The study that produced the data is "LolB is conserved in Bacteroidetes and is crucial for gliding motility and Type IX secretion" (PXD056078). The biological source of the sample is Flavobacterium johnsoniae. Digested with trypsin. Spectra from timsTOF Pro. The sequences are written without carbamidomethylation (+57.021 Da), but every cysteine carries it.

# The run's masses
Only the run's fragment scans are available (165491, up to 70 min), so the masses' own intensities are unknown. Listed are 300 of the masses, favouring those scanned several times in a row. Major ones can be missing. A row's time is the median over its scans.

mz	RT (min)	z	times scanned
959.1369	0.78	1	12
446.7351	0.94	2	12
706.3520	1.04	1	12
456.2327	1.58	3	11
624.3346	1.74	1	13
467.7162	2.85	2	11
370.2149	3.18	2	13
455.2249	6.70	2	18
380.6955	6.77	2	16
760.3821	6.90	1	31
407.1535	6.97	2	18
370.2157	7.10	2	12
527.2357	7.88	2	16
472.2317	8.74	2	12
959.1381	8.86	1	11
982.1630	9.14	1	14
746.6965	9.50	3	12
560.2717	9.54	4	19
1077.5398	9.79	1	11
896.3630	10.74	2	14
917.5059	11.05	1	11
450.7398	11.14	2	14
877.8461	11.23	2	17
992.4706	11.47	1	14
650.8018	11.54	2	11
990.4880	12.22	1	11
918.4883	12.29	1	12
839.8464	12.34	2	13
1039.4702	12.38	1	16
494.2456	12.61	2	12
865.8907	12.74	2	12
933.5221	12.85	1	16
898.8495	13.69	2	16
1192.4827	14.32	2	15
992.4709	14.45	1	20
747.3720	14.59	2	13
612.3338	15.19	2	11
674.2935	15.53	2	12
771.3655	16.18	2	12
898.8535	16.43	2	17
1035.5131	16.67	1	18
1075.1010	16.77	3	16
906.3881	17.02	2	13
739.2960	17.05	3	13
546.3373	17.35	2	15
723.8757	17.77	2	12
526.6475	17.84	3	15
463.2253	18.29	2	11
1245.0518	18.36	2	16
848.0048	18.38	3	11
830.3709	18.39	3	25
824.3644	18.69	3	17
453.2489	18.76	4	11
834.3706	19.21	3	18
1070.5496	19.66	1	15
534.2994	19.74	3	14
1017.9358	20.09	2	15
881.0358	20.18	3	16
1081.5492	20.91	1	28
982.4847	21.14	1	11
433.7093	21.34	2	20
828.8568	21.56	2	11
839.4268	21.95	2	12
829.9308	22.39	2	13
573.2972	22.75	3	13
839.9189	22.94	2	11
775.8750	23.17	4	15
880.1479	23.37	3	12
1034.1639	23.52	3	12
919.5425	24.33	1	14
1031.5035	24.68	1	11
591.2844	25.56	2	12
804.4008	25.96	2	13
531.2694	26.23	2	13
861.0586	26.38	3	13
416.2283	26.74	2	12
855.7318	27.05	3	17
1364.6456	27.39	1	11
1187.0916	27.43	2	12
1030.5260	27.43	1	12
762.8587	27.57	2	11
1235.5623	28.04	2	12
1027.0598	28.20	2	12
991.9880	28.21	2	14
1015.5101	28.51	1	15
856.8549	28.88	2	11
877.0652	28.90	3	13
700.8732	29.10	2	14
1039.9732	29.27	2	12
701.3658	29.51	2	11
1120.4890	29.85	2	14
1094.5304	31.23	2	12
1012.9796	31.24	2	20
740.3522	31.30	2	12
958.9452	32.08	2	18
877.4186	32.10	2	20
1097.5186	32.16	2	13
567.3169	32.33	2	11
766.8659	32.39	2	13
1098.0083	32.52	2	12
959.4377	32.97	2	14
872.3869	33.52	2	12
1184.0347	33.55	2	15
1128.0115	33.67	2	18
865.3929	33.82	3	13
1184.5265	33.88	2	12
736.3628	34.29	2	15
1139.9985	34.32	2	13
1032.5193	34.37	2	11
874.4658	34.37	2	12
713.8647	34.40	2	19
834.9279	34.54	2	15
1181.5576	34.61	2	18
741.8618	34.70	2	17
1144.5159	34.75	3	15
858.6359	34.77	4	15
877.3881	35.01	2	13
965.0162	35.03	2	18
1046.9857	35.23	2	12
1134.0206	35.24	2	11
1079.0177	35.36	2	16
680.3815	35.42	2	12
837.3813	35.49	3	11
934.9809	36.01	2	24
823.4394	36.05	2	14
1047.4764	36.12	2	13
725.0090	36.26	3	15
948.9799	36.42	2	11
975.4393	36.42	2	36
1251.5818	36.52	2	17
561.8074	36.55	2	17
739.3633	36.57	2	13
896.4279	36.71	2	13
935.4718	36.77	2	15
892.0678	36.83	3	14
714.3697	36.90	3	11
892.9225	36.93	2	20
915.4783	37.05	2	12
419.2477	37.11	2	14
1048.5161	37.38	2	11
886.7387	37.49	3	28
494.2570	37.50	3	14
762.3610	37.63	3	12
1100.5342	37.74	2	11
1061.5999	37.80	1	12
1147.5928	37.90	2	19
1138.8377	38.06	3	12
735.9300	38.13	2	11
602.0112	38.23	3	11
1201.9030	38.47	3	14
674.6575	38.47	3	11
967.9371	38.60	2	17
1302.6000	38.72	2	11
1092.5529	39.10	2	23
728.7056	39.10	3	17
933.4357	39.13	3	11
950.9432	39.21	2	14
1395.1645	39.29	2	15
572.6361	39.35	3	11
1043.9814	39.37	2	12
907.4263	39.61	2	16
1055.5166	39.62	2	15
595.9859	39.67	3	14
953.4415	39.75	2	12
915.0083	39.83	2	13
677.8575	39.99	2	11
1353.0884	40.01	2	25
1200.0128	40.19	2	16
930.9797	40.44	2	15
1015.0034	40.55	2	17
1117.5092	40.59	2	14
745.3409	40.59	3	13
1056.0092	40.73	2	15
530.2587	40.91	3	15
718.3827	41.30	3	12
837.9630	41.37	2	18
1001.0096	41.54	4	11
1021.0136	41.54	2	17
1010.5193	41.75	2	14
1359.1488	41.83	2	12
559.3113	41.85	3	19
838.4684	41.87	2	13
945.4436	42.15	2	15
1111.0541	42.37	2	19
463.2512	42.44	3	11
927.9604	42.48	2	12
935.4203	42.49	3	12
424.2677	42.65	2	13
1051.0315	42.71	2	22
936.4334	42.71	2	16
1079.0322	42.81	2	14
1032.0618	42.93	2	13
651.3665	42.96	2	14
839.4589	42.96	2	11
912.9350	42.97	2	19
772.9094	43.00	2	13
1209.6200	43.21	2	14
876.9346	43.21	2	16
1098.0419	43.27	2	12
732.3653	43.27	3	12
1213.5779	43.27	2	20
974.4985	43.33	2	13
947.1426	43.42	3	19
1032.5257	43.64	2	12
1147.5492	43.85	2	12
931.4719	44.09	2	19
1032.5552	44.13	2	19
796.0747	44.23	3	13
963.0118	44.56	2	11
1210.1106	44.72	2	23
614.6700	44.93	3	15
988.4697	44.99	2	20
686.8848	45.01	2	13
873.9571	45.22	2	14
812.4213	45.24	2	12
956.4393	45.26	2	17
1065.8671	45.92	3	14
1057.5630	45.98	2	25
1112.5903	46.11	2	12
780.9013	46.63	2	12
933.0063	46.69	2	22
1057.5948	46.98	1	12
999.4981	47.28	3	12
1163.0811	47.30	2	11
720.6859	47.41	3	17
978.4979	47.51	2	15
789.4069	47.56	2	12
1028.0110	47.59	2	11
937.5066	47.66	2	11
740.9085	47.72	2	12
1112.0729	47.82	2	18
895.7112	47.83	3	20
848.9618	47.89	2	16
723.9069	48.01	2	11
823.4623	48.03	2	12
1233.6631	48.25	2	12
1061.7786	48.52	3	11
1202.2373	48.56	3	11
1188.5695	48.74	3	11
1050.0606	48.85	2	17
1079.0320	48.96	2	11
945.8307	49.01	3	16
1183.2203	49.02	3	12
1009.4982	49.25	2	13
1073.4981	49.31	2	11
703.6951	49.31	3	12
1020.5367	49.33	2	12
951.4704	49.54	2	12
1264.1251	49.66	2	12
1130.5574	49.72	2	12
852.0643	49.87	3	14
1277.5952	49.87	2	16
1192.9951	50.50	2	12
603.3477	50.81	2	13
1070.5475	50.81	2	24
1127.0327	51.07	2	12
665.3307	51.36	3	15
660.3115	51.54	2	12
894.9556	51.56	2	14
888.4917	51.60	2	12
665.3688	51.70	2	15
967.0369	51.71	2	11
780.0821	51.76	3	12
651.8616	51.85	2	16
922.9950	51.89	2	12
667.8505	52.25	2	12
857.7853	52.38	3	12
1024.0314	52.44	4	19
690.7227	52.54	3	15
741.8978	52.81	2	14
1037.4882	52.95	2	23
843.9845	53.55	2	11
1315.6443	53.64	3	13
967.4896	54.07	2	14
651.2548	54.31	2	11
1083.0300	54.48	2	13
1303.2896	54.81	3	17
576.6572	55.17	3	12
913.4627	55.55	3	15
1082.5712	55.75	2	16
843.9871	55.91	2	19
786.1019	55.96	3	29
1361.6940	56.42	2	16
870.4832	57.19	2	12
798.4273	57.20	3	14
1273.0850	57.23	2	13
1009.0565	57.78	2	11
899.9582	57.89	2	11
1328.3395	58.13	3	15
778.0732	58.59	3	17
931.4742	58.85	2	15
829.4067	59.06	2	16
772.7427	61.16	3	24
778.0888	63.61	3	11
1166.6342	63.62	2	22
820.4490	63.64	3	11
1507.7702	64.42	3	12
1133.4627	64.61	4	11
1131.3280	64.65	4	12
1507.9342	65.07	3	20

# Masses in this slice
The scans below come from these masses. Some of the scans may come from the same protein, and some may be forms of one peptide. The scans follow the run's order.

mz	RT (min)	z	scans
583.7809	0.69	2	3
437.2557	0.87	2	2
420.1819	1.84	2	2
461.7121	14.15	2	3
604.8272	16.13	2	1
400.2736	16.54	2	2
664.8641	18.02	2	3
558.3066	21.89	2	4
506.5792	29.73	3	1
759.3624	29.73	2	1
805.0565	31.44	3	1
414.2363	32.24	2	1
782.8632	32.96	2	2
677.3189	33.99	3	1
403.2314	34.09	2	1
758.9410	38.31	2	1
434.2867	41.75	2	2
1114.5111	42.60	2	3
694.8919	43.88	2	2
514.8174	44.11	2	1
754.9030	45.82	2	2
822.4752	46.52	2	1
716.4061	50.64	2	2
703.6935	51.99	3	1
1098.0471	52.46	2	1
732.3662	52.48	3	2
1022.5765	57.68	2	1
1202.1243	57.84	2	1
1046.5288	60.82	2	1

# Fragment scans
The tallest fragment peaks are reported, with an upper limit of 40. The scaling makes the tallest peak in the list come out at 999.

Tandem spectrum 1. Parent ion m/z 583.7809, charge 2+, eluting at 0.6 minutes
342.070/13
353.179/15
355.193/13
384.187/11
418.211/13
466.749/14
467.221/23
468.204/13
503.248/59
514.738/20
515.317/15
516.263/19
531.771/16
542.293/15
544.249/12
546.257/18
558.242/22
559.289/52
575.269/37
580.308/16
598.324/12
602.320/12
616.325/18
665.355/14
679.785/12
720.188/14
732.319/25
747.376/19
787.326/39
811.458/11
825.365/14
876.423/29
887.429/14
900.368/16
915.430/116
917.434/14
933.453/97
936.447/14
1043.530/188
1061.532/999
ID: none found

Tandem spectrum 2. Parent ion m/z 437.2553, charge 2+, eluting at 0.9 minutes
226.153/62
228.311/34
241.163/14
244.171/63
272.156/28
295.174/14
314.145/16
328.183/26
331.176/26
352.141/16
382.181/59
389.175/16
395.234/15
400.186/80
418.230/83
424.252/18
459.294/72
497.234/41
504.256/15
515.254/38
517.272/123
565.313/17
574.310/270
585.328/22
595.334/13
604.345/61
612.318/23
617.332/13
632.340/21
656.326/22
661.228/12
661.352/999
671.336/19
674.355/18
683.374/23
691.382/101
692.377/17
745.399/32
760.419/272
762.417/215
ID: LVSDSKPK
Assignment confidence: 70%
Could also be: IVSDSKPK, probability 30%
These differ only by I and L, which have the same mass.
Assigned peaks, taking the likeliest candidate:
y(4)	459.29
y(5)	574.31
y(6)	661.35
y(6)^2	331.18
y(7)	760.42
y(2)-H2O	226.15

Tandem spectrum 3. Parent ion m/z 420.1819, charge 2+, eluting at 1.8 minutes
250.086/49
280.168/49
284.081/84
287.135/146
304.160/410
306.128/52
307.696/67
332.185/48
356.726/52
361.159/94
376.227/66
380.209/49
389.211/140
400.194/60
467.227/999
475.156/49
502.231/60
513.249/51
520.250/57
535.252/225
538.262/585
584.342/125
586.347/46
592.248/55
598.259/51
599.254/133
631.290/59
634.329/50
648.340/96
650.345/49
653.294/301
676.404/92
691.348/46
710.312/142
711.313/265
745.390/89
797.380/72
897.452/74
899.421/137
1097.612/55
ID: EGDAYER
Assignment confidence: 99%
Assigned peaks:
y(2)	304.16
y(3)	467.23
y(4)	538.26
y(5)	653.29
y(6)	710.31
y(2)-NH3	287.14
y(4)-H2O	520.25

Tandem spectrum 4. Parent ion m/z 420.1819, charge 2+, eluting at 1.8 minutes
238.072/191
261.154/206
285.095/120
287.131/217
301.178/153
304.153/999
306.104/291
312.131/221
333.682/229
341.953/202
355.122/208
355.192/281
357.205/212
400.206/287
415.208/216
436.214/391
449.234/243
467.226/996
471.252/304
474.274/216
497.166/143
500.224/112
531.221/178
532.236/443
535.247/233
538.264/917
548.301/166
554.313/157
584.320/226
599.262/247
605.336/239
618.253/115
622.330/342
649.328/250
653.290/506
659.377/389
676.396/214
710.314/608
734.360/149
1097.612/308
The same precursor as scan 3 and at about the same time. The peaks in common include that scan's y(3), y(4), y(5) and y(6).
ID: EGDAYER
Assignment confidence: 98%
Assigned peaks:
y(3)	467.23
y(4)	538.26
y(5)	653.29
y(6)	710.31
y(2)-NH3	287.13
b(4)-H2O	355.12

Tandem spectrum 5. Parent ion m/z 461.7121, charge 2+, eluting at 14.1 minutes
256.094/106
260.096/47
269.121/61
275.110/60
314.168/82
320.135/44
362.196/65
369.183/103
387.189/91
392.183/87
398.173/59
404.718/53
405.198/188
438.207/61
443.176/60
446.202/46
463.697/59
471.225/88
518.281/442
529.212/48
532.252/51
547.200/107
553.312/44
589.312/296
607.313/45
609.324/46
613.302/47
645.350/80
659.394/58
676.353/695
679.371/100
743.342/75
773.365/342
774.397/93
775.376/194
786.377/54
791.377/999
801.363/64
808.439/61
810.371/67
ID: MDSALEEK
Assignment confidence: 99%
Assigned peaks:
y(3)	405.20
y(4)	518.28
y(5)	589.31
y(6)	676.35
y(7)	791.38
y(3)-H2O	387.19
y(7)-H2O	773.37
int(ALE)	314.17

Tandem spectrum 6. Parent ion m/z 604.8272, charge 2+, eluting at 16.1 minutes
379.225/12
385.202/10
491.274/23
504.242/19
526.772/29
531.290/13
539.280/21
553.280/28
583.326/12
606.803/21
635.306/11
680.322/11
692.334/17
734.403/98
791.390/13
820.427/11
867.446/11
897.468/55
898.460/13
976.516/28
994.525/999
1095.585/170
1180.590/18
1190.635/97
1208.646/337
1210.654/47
ID: ITPYKDSSLGK
Assignment confidence: 99%
Assigned peaks:
y(5)	491.27
y(7)	734.40
y(8)	897.47
y(9)	994.53
y(10)	1095.59
y(9)-H2O	976.52
y(10)-H2O^2	539.28
prec	1208.65
int(PYKD)	504.24

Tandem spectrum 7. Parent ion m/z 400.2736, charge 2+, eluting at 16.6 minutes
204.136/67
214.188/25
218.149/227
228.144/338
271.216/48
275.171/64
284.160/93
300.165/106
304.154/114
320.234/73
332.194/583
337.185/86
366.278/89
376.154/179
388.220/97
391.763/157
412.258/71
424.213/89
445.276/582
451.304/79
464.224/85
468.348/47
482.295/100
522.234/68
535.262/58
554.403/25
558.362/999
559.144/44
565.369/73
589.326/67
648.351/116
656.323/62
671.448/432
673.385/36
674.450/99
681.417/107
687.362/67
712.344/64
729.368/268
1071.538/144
ID: KLIIGGAK
Assignment confidence: 99%
Assigned peaks:
y(2)	218.15
y(3)	275.17
y(4)	332.19
y(5)	445.28
y(6)	558.36
y(7)	671.45
b(4)	468.35
b(6)-NH3	565.37
a(2)	214.19
prec-NH3^2	391.76

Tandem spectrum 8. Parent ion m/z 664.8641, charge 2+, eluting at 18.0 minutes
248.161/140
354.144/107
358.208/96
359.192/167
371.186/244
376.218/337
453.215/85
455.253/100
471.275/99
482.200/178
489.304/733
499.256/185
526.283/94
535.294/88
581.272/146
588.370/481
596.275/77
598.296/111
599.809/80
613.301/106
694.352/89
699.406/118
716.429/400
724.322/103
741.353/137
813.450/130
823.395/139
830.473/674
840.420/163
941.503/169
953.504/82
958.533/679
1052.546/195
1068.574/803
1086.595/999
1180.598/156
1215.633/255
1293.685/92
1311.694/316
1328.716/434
ID: no peptide assigned

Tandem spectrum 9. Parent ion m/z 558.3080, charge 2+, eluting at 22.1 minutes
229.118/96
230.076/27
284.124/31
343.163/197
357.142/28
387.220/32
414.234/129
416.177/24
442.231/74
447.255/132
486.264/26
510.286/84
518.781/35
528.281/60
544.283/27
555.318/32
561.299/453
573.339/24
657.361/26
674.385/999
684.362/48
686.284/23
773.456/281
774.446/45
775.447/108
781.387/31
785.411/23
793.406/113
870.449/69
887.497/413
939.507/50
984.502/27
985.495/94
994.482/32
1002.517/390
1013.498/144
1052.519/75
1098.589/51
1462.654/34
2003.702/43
ID: IDNVINSGGVK
Assignment confidence: 99%
Assigned peaks:
y(5)	447.26
y(6)	561.30
y(7)	674.39
y(8)	773.46
y(9)	887.50
y(10)	1002.52
b(2)	229.12
b(3)	343.16
b(4)	442.23
b(5)	555.32
b(9)	870.45
y(6)-NH3	544.28
y(7)-NH3	657.36
y(10)-H2O	984.50
y(10)-NH3	985.50
a(4)	414.23
int(DN)	230.08

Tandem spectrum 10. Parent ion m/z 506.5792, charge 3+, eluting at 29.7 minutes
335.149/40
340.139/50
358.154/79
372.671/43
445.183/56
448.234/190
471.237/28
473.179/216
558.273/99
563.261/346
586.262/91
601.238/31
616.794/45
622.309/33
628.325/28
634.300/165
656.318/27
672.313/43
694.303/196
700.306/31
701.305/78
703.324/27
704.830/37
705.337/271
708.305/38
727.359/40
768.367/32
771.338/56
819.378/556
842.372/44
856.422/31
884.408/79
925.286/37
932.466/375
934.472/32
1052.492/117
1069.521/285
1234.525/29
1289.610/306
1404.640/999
ID: LDGYHLNAADLCR
Assignment confidence: 99%
Assigned peaks:
y(2)	335.15
y(3)	448.23
y(4)	563.26
y(5)	634.30
y(6)	705.34
y(7)	819.38
y(8)	932.47
y(9)	1069.52
y(10)^2	616.79
y(11)	1289.61
y(12)	1404.64
b(5)	586.26
b(12)^2	672.31
y(12)-NH3^2	694.30
b(10)-H2O	1052.49
int(GYH)	358.15
int(GYHL)	471.24
int(DGYH)	473.18

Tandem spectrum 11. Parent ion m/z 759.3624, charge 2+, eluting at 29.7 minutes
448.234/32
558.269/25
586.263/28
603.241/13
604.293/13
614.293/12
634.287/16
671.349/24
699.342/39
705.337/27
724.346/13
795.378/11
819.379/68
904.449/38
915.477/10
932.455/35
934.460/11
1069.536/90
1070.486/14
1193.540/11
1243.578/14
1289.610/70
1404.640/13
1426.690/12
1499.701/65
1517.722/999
The same neutral mass as scan 10, in a different charge state and at about the same time. Shared peaks include scan 10's y(3), y(5), y(6), y(7), y(8), y(9), y(11) and y(12).
ID: LDGYHLNAADLCR
Assignment confidence: 99%
Assigned peaks:
y(3)	448.23
y(5)	634.29
y(6)	705.34
y(7)	819.38
y(8)	932.46
y(9)	1069.54
y(11)	1289.61
y(12)	1404.64
b(5)	586.26
b(6)	699.34
b(10)	1070.49
b(7)-H2O	795.38
a(5)	558.27
a(6)	671.35
prec	1517.72

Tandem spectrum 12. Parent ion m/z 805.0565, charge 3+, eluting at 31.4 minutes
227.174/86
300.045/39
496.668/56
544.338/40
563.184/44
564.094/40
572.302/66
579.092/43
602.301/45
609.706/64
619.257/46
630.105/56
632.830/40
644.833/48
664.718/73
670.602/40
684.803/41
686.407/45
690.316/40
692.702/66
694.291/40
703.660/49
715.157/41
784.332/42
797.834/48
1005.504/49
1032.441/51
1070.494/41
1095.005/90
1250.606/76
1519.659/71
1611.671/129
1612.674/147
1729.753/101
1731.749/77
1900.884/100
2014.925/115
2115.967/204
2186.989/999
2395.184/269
ID: IIATDGIYACTFCGHTEEVKK
Assignment confidence: 60%
Assigned peaks:
y(14)	1729.75
y(17)	2014.93
y(18)	2115.97
y(19)	2186.99
b(2)	227.17
y(9)-NH3	1070.49

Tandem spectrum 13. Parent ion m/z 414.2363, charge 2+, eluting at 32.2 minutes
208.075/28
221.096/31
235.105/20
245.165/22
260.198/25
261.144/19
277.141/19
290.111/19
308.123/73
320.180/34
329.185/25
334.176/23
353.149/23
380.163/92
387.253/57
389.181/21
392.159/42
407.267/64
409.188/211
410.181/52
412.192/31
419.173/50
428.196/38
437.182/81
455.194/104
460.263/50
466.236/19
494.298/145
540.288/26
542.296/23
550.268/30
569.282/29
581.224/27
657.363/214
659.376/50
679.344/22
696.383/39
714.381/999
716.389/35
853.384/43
ID: IGYSFIK
Assignment confidence: 99%
Assigned peaks:
y(2)	260.20
y(3)	407.27
y(4)	494.30
y(5)	657.36
y(5)^2	329.19
y(6)	714.38
b(3)	334.18
y(5)-H2O^2	320.18
b(5)-H2O	550.27
int(GYS)	308.12
int(GYSF)	455.19

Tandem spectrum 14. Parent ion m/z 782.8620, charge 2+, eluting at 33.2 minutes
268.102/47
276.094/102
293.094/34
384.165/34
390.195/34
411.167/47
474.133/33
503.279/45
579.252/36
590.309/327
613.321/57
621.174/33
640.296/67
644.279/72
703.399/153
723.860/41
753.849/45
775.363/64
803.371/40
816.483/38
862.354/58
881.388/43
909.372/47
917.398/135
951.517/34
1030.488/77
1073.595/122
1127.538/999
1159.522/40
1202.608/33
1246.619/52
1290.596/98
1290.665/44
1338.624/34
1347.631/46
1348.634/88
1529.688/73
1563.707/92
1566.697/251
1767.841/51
ID: DCSEEQLLSIQDK
Assignment confidence: 99%
Assigned peaks:
y(3)	390.20
y(4)	503.28
y(5)	590.31
y(6)	703.40
y(7)	816.48
y(9)	1073.60
y(10)	1202.61
b(5)	621.17
b(4)-H2O	474.13

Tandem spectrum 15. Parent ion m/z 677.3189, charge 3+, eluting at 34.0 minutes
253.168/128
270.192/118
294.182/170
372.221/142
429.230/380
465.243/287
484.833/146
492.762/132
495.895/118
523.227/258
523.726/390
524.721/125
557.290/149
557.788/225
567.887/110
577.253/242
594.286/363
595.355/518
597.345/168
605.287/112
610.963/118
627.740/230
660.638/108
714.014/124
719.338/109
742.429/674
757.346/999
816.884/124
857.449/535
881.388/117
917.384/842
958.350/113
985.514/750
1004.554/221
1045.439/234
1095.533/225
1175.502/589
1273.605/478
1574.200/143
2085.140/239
ID: IRPIDFDQQCYEGNFK
Assignment confidence: 99%
Assigned peaks:
y(2)	294.18
y(4)	465.24
y(5)	594.29
y(6)	757.35
y(7)	917.38
y(8)	1045.44
y(8)^2	523.23
b(2)	270.19
b(5)	595.36
b(6)	742.43
b(7)	857.45
b(7)^2	429.23
b(8)	985.51
b(9)^2	557.29
b(10)	1273.61
y(5)-NH3	577.25
b(2)-NH3	253.17

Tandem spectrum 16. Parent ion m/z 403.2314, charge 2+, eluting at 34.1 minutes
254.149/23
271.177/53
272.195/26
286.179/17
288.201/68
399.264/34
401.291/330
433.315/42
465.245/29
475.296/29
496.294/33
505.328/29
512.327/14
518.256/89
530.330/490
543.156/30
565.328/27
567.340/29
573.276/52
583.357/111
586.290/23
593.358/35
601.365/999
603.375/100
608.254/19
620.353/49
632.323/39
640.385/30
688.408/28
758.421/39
ID: GFAEILR
Assignment confidence: 99%
Assigned peaks:
y(2)	288.20
y(3)	401.29
y(4)	530.33
y(5)	601.37
b(5)	518.26
y(2)-NH3	271.18
y(4)-H2O	512.33
y(5)-H2O	583.36

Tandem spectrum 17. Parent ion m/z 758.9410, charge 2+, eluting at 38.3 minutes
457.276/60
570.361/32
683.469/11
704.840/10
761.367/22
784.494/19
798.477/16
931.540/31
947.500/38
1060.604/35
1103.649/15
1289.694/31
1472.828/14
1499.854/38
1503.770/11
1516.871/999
ID: KVGETAFTILPNVK
Assignment confidence: 90%
Assigned peaks:
y(4)	457.28
y(5)	570.36
y(7)	784.49
y(10)	1103.65
b(10)	1060.60
prec	1516.87

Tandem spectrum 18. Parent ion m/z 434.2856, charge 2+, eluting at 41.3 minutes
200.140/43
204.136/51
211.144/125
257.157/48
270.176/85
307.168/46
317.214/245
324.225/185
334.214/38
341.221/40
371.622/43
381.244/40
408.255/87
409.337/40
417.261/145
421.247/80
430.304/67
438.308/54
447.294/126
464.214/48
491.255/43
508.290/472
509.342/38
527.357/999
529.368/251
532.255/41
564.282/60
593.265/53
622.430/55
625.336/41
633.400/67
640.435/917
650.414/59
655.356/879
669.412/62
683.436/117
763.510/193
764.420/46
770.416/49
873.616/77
ID: NILPLIGK
Assignment confidence: 99%
Assigned peaks:
y(2)	204.14
y(3)	317.21
y(4)	430.30
y(5)	527.36
y(6)	640.44
b(3)	341.22
b(4)-NH3	421.25
a(2)	200.14

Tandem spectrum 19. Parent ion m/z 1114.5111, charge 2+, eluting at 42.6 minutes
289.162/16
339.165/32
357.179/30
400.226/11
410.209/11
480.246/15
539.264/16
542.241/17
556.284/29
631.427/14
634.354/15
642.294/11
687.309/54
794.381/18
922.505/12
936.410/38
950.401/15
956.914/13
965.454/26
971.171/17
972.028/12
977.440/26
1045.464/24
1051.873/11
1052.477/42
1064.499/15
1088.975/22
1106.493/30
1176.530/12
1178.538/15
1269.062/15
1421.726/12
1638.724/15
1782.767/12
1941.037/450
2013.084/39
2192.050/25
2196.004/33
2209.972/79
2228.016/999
ID: EQVAQMFDNISGNYDNLNR
Assignment confidence: 90%
Assigned peaks:
y(2)	289.16
y(6)	794.38
y(8)	965.45
y(9)	1052.48
y(16)^2	936.41
b(3)	357.18
b(6)	687.31
b(10)	1176.53
y(15)-H2O	1782.77
y(17)-NH3^2	977.44
b(3)-H2O	339.17
b(4)-H2O	410.21
prec	2228.02

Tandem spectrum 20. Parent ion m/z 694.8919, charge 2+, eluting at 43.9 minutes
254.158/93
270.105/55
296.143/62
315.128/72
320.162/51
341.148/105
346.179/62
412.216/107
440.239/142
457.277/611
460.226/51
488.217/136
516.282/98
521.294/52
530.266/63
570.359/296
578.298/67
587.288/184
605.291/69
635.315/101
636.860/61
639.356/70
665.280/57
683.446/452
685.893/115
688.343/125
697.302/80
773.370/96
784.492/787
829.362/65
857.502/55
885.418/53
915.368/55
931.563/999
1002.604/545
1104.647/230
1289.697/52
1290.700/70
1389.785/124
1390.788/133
Compared with scan 17, the neutral mass is about 128.10 Da lighter. The peaks in common include that scan's y(4), y(5) and y(7).
ID: VGETAFTILPNVK
Assignment confidence: 99%
Assigned peaks:
y(4)	457.28
y(5)	570.36
y(6)	683.45
y(7)	784.49
y(8)	931.56
y(9)	1002.60
y(12)	1289.70
b(6)	605.29
b(6)-H2O	587.29
prec-H2O^2	685.89
int(TAF)	320.16
y(12) M+1	1290.70

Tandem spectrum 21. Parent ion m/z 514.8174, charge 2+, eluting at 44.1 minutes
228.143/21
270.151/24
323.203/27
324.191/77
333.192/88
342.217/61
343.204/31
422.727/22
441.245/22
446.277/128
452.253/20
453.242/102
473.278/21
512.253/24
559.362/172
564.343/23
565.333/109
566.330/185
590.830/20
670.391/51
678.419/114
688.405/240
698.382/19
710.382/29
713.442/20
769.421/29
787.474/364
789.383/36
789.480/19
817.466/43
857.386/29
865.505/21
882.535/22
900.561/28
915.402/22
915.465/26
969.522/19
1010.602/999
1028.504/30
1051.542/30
ID: QLVEILWK
Assignment confidence: 90%
Assigned peaks:
y(2)	333.19
y(3)	446.28
y(4)	559.36
y(5)	688.41
y(6)	787.47
y(7)	900.56
y(5)-H2O	670.39
b(3)-NH3	324.19
b(4)-H2O	452.25
b(5)-H2O	565.33
b(6)-H2O	678.42

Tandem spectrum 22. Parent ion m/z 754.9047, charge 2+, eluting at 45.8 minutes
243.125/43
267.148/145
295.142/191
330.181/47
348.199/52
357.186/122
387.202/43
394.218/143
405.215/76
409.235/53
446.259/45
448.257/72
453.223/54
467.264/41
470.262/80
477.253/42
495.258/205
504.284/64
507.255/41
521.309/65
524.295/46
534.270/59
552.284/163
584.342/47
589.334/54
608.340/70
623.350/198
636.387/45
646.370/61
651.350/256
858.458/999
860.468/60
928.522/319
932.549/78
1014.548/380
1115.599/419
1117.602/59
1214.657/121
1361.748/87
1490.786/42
ID: FFVTGVPDTVLGEK
Assignment confidence: 99%
Assigned peaks:
y(4)	446.26
y(6)	646.37
y(8)	858.46
y(10)	1014.55
y(11)	1115.60
y(12)	1214.66
y(13)	1361.75
b(2)	295.14
b(3)	394.22
b(4)	495.26
b(5)	552.28
b(6)	651.35
y(9)-H2O^2	470.26
b(4)-H2O	477.25
b(5)-H2O	534.27
a(2)	267.15
a(4)	467.26
int(FVTG)	405.22

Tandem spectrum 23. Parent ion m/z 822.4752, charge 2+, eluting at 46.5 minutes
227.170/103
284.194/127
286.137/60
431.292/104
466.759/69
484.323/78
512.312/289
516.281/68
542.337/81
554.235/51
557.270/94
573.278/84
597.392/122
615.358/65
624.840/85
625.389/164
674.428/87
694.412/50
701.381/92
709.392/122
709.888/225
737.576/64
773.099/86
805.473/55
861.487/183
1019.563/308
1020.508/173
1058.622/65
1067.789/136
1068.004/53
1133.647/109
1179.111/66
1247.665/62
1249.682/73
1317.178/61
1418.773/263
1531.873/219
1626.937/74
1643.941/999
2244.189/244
ID: IIGLDISAGMLEVGKK
Assignment confidence: 99%
Assigned peaks:
y(4)	431.29
y(8)	861.49
y(9)^2	466.76
y(10)	1019.56
y(12)	1247.67
y(14)^2	709.39
b(3)	284.19
b(5)	512.31
b(6)	625.39
y(5)-H2O	542.34
b(7)-H2O	694.41
a(6)	597.39
prec	1643.94
int(GLD)	286.14

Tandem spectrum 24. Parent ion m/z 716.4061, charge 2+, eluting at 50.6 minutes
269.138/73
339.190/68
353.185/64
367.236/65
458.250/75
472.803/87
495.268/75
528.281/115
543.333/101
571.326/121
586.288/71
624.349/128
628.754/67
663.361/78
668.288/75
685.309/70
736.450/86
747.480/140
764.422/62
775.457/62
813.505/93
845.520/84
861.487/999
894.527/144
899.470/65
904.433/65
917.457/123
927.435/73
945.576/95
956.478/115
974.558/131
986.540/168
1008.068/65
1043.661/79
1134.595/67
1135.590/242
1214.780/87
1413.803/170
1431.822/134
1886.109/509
ID: ALLCLPTQFIAGK
Assignment confidence: 90%
Assigned peaks:
y(7)	764.42
y(8)	861.49
y(9)	974.56
y(10)	1134.60
y(11)^2	624.35
b(4)	458.25
b(5)	571.33
a(5)	543.33

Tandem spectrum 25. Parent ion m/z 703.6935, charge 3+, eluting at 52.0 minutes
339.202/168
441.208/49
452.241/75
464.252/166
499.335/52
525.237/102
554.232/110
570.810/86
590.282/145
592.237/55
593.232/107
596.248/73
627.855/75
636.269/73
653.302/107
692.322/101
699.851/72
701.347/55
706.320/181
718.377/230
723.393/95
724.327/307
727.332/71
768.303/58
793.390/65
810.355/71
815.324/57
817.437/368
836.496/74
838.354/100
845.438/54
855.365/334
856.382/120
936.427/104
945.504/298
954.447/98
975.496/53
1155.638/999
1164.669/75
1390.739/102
ID: QYDFVAMVPLQVQNSIEK
Assignment confidence: 90%
Assigned peaks:
y(6)	718.38
y(7)	817.44
y(8)	945.50
y(10)	1155.64
y(11)^2	627.86
b(4)	554.23
b(5)	653.30
b(6)	724.33
b(7)	855.37
b(8)	954.45
y(6)-NH3	701.35
y(8)-H2O^2	464.25
b(5)-NH3	636.27
b(6)-H2O	706.32
b(7)-NH3	838.35
b(8)-H2O	936.43
int(PLQ)	339.20
int(YDFV)	525.24

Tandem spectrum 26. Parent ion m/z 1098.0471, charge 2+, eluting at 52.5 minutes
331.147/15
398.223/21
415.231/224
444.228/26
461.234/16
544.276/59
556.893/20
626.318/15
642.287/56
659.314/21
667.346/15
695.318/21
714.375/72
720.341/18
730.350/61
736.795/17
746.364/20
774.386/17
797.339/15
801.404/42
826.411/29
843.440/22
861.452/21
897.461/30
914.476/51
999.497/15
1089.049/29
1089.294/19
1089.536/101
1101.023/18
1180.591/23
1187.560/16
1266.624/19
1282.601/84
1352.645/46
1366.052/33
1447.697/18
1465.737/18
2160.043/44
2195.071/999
ID: QAMIQSALATGDFFGLEPGNK
Assignment confidence: 99%
Assigned peaks:
y(4)	415.23
y(5)	544.28
y(7)	714.38
y(8)	861.45
y(13)	1352.65
y(14)	1465.74
b(3)	331.15
b(4)	444.23
b(6)	659.31
b(7)	730.35
b(8)	843.44
b(9)	914.48
b(12)	1187.56
y(14)-H2O	1447.70
b(6)-NH3	642.29
b(8)-NH3	826.41
b(9)-NH3	897.46
prec-H2O^2	1089.05
prec-NH3^2	1089.54
prec	2195.07

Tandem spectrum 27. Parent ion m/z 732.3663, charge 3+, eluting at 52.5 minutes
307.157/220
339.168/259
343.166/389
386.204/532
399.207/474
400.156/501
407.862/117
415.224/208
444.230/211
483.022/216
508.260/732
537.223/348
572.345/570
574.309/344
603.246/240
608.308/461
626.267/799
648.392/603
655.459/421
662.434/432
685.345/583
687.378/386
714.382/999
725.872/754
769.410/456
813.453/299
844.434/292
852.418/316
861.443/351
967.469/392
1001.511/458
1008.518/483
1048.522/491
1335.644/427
The same neutral mass as scan 26, in a different charge state and at about the same time. Shared peaks include scan 26's b(4), y(4), y(7) and y(8).
ID: QAMIQSALATGDFFGLEPGNK
Assignment confidence: 90%
Assigned peaks:
y(4)	415.22
y(7)	714.38
y(8)	861.44
y(9)	1008.52
b(4)	444.23
y(8)-NH3	844.43
y(13)-NH3	1335.64

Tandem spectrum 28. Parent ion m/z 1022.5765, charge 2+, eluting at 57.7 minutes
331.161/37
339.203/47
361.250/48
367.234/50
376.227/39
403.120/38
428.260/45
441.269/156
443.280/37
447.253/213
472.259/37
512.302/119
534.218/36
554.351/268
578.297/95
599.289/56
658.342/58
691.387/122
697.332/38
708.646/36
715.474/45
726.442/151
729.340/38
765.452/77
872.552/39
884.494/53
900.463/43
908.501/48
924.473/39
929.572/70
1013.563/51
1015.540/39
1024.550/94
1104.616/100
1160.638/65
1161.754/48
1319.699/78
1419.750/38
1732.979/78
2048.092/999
ID: VILDIATGTGDLAILMAQTK
Assignment confidence: 90%
Assigned peaks:
y(4)	447.25
y(5)	578.30
y(6)	691.39
y(11)	1160.64
y(14)	1419.75
b(4)	441.27
b(5)	554.35
b(7)	726.44
b(9)	884.49
b(8)-H2O	765.45
prec-H2O^2	1013.56
int(ATGT)	331.16

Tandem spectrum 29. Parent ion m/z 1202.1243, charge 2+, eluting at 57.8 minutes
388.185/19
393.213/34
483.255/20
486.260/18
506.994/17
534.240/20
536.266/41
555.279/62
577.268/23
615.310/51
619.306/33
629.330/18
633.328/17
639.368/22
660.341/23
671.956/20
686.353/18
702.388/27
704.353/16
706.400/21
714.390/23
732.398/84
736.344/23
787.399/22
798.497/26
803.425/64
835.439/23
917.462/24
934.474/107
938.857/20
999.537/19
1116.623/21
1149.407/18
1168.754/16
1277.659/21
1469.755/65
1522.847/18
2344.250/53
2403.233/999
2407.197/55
ID: TGFIDVVAMPQTFGVATIYSASK
Assignment confidence: 60%
Assigned peaks:
y(5)	555.28
y(14)	1469.76
b(6)	633.33
b(7)	732.40
b(8)	803.43
b(9)	934.47
b(6)-H2O	615.31
b(7)-H2O	714.39
prec	2403.23

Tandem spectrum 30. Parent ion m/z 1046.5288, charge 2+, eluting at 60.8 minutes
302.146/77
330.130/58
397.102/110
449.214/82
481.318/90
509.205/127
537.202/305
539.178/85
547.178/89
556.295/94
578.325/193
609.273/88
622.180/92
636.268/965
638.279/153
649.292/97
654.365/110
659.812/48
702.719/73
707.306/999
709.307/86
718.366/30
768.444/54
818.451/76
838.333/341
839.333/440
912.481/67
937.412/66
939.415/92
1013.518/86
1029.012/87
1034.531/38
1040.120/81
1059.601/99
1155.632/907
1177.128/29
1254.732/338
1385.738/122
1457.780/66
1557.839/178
Against scan 25, the neutral mass is about 17.02 Da lighter. Recurring here: that scan's y(6) and y(10). Moved by the same mass: that scan's b(6) to 707.31, b(7) to 838.33, b(8) to 937.41.
ID: (pyro)-QYDFVAMVPLQVQNSIEK
Assignment confidence: 90%
Assigned peaks:
y(6)	718.37
y(10)	1155.63
y(10)^2	578.33
y(12)	1385.74
b(4)	537.20
b(5)	636.27
b(6)	707.31
b(7)	838.33
b(8)	937.41
a(4)	509.21

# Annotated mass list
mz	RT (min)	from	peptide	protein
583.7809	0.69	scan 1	no label	-
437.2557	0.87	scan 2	LVSDSKPK (I or L uncertain)	menG
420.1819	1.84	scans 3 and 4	EGDAYER	Acyl-CoA synthetase (AMP-forming)/AMP-acid ligase II-like protein (A5FAI7)
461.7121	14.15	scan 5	MDSALEEK	Acyl-CoA synthetase (AMP-forming)/AMP-acid ligase II-like protein (A5FAI7)
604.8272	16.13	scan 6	ITPYKDSSLGK	menG
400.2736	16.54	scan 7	KLIIGGAK	Acyl-CoA synthetase (AMP-forming)/AMP-acid ligase II-like protein (A5FAI7)
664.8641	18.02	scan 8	no label	-
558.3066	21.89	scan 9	IDNVINSGGVK	Acyl-CoA synthetase (AMP-forming)/AMP-acid ligase II-like protein (A5FAI7)
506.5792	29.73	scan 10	LDGYHLNAADLCR	Acyl-CoA synthetase (AMP-forming)/AMP-acid ligase II-like protein (A5FAI7)
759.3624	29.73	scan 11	LDGYHLNAADLCR	Acyl-CoA synthetase (AMP-forming)/AMP-acid ligase II-like protein (A5FAI7)
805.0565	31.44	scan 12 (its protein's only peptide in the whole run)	IIATDGIYACTFCGHTEEVKK (uncertain)	YetF C-terminal domain-containing protein (A5FGN2), if the peptide is right (rests on one peptide)
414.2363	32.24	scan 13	IGYSFIK	Acyl-CoA synthetase (AMP-forming)/AMP-acid ligase II-like protein (A5FAI7)
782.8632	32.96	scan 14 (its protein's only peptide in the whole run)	DCSEEQLLSIQDK	Galactokinase (A5FKX0) (rests on one peptide)
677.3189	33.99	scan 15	IRPIDFDQQCYEGNFK	Uncharacterized protein (A0A1J7BYR1)
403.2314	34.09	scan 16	GFAEILR	menG
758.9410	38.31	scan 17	KVGETAFTILPNVK	Acyl-CoA synthetase (AMP-forming)/AMP-acid ligase II-like protein (A5FAI7)
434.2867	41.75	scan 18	NILPLIGK	menG
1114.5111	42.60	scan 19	EQVAQMFDNISGNYDNLNR	menG
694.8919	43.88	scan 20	VGETAFTILPNVK	Acyl-CoA synthetase (AMP-forming)/AMP-acid ligase II-like protein (A5FAI7)
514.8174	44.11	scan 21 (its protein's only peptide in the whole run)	QLVEILWK	Transcriptional regulator, HxlR family (A0A1M7BJJ4) (rests on one peptide)
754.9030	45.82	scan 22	FFVTGVPDTVLGEK	Acyl-CoA synthetase (AMP-forming)/AMP-acid ligase II-like protein (A5FAI7)
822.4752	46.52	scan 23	IIGLDISAGMLEVGKK	menG
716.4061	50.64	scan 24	ALLCLPTQFIAGK	Acyl-CoA synthetase (AMP-forming)/AMP-acid ligase II-like protein (A5FAI7)
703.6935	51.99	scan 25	QYDFVAMVPLQVQNSIEK	Acyl-CoA synthetase (AMP-forming)/AMP-acid ligase II-like protein (A5FAI7)
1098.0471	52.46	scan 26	QAMIQSALATGDFFGLEPGNK	Acyl-CoA synthetase (AMP-forming)/AMP-acid ligase II-like protein (A5FAI7)
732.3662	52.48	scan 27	QAMIQSALATGDFFGLEPGNK	Acyl-CoA synthetase (AMP-forming)/AMP-acid ligase II-like protein (A5FAI7)
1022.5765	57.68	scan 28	VILDIATGTGDLAILMAQTK	menG
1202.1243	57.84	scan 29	TGFIDVVAMPQTFGVATIYSASK (uncertain)	menG, if the peptide is right
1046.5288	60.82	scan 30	(pyro)-QYDFVAMVPLQVQNSIEK	Acyl-CoA synthetase (AMP-forming)/AMP-acid ligase II-like protein (A5FAI7)

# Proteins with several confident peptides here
- Scans 2, 6, 16, 18, 19, 23 and 28: 7 peptides of Demethylmenaquinone methyltransferase (menG, A0A1M5GM39). These scans cover residues 5-15, 17-35, 52-79, 83-98, 144-150 and 181-188 of its 243 residues. Scan 29 may belong here too.
- Scans 3, 4, 5, 7, 9, 10, 11, 13, 17, 20, 22, 24, 25, 26, 27 and 30: 12 peptides of Acyl-CoA synthetase (AMP-forming)/AMP-acid ligase II-like protein (Fjoh_4782, A5FAI7). These scans cover residues 15-41, 76-109, 138-155, 161-176, 202-215, 256-266 and 284-297 of its 348 residues.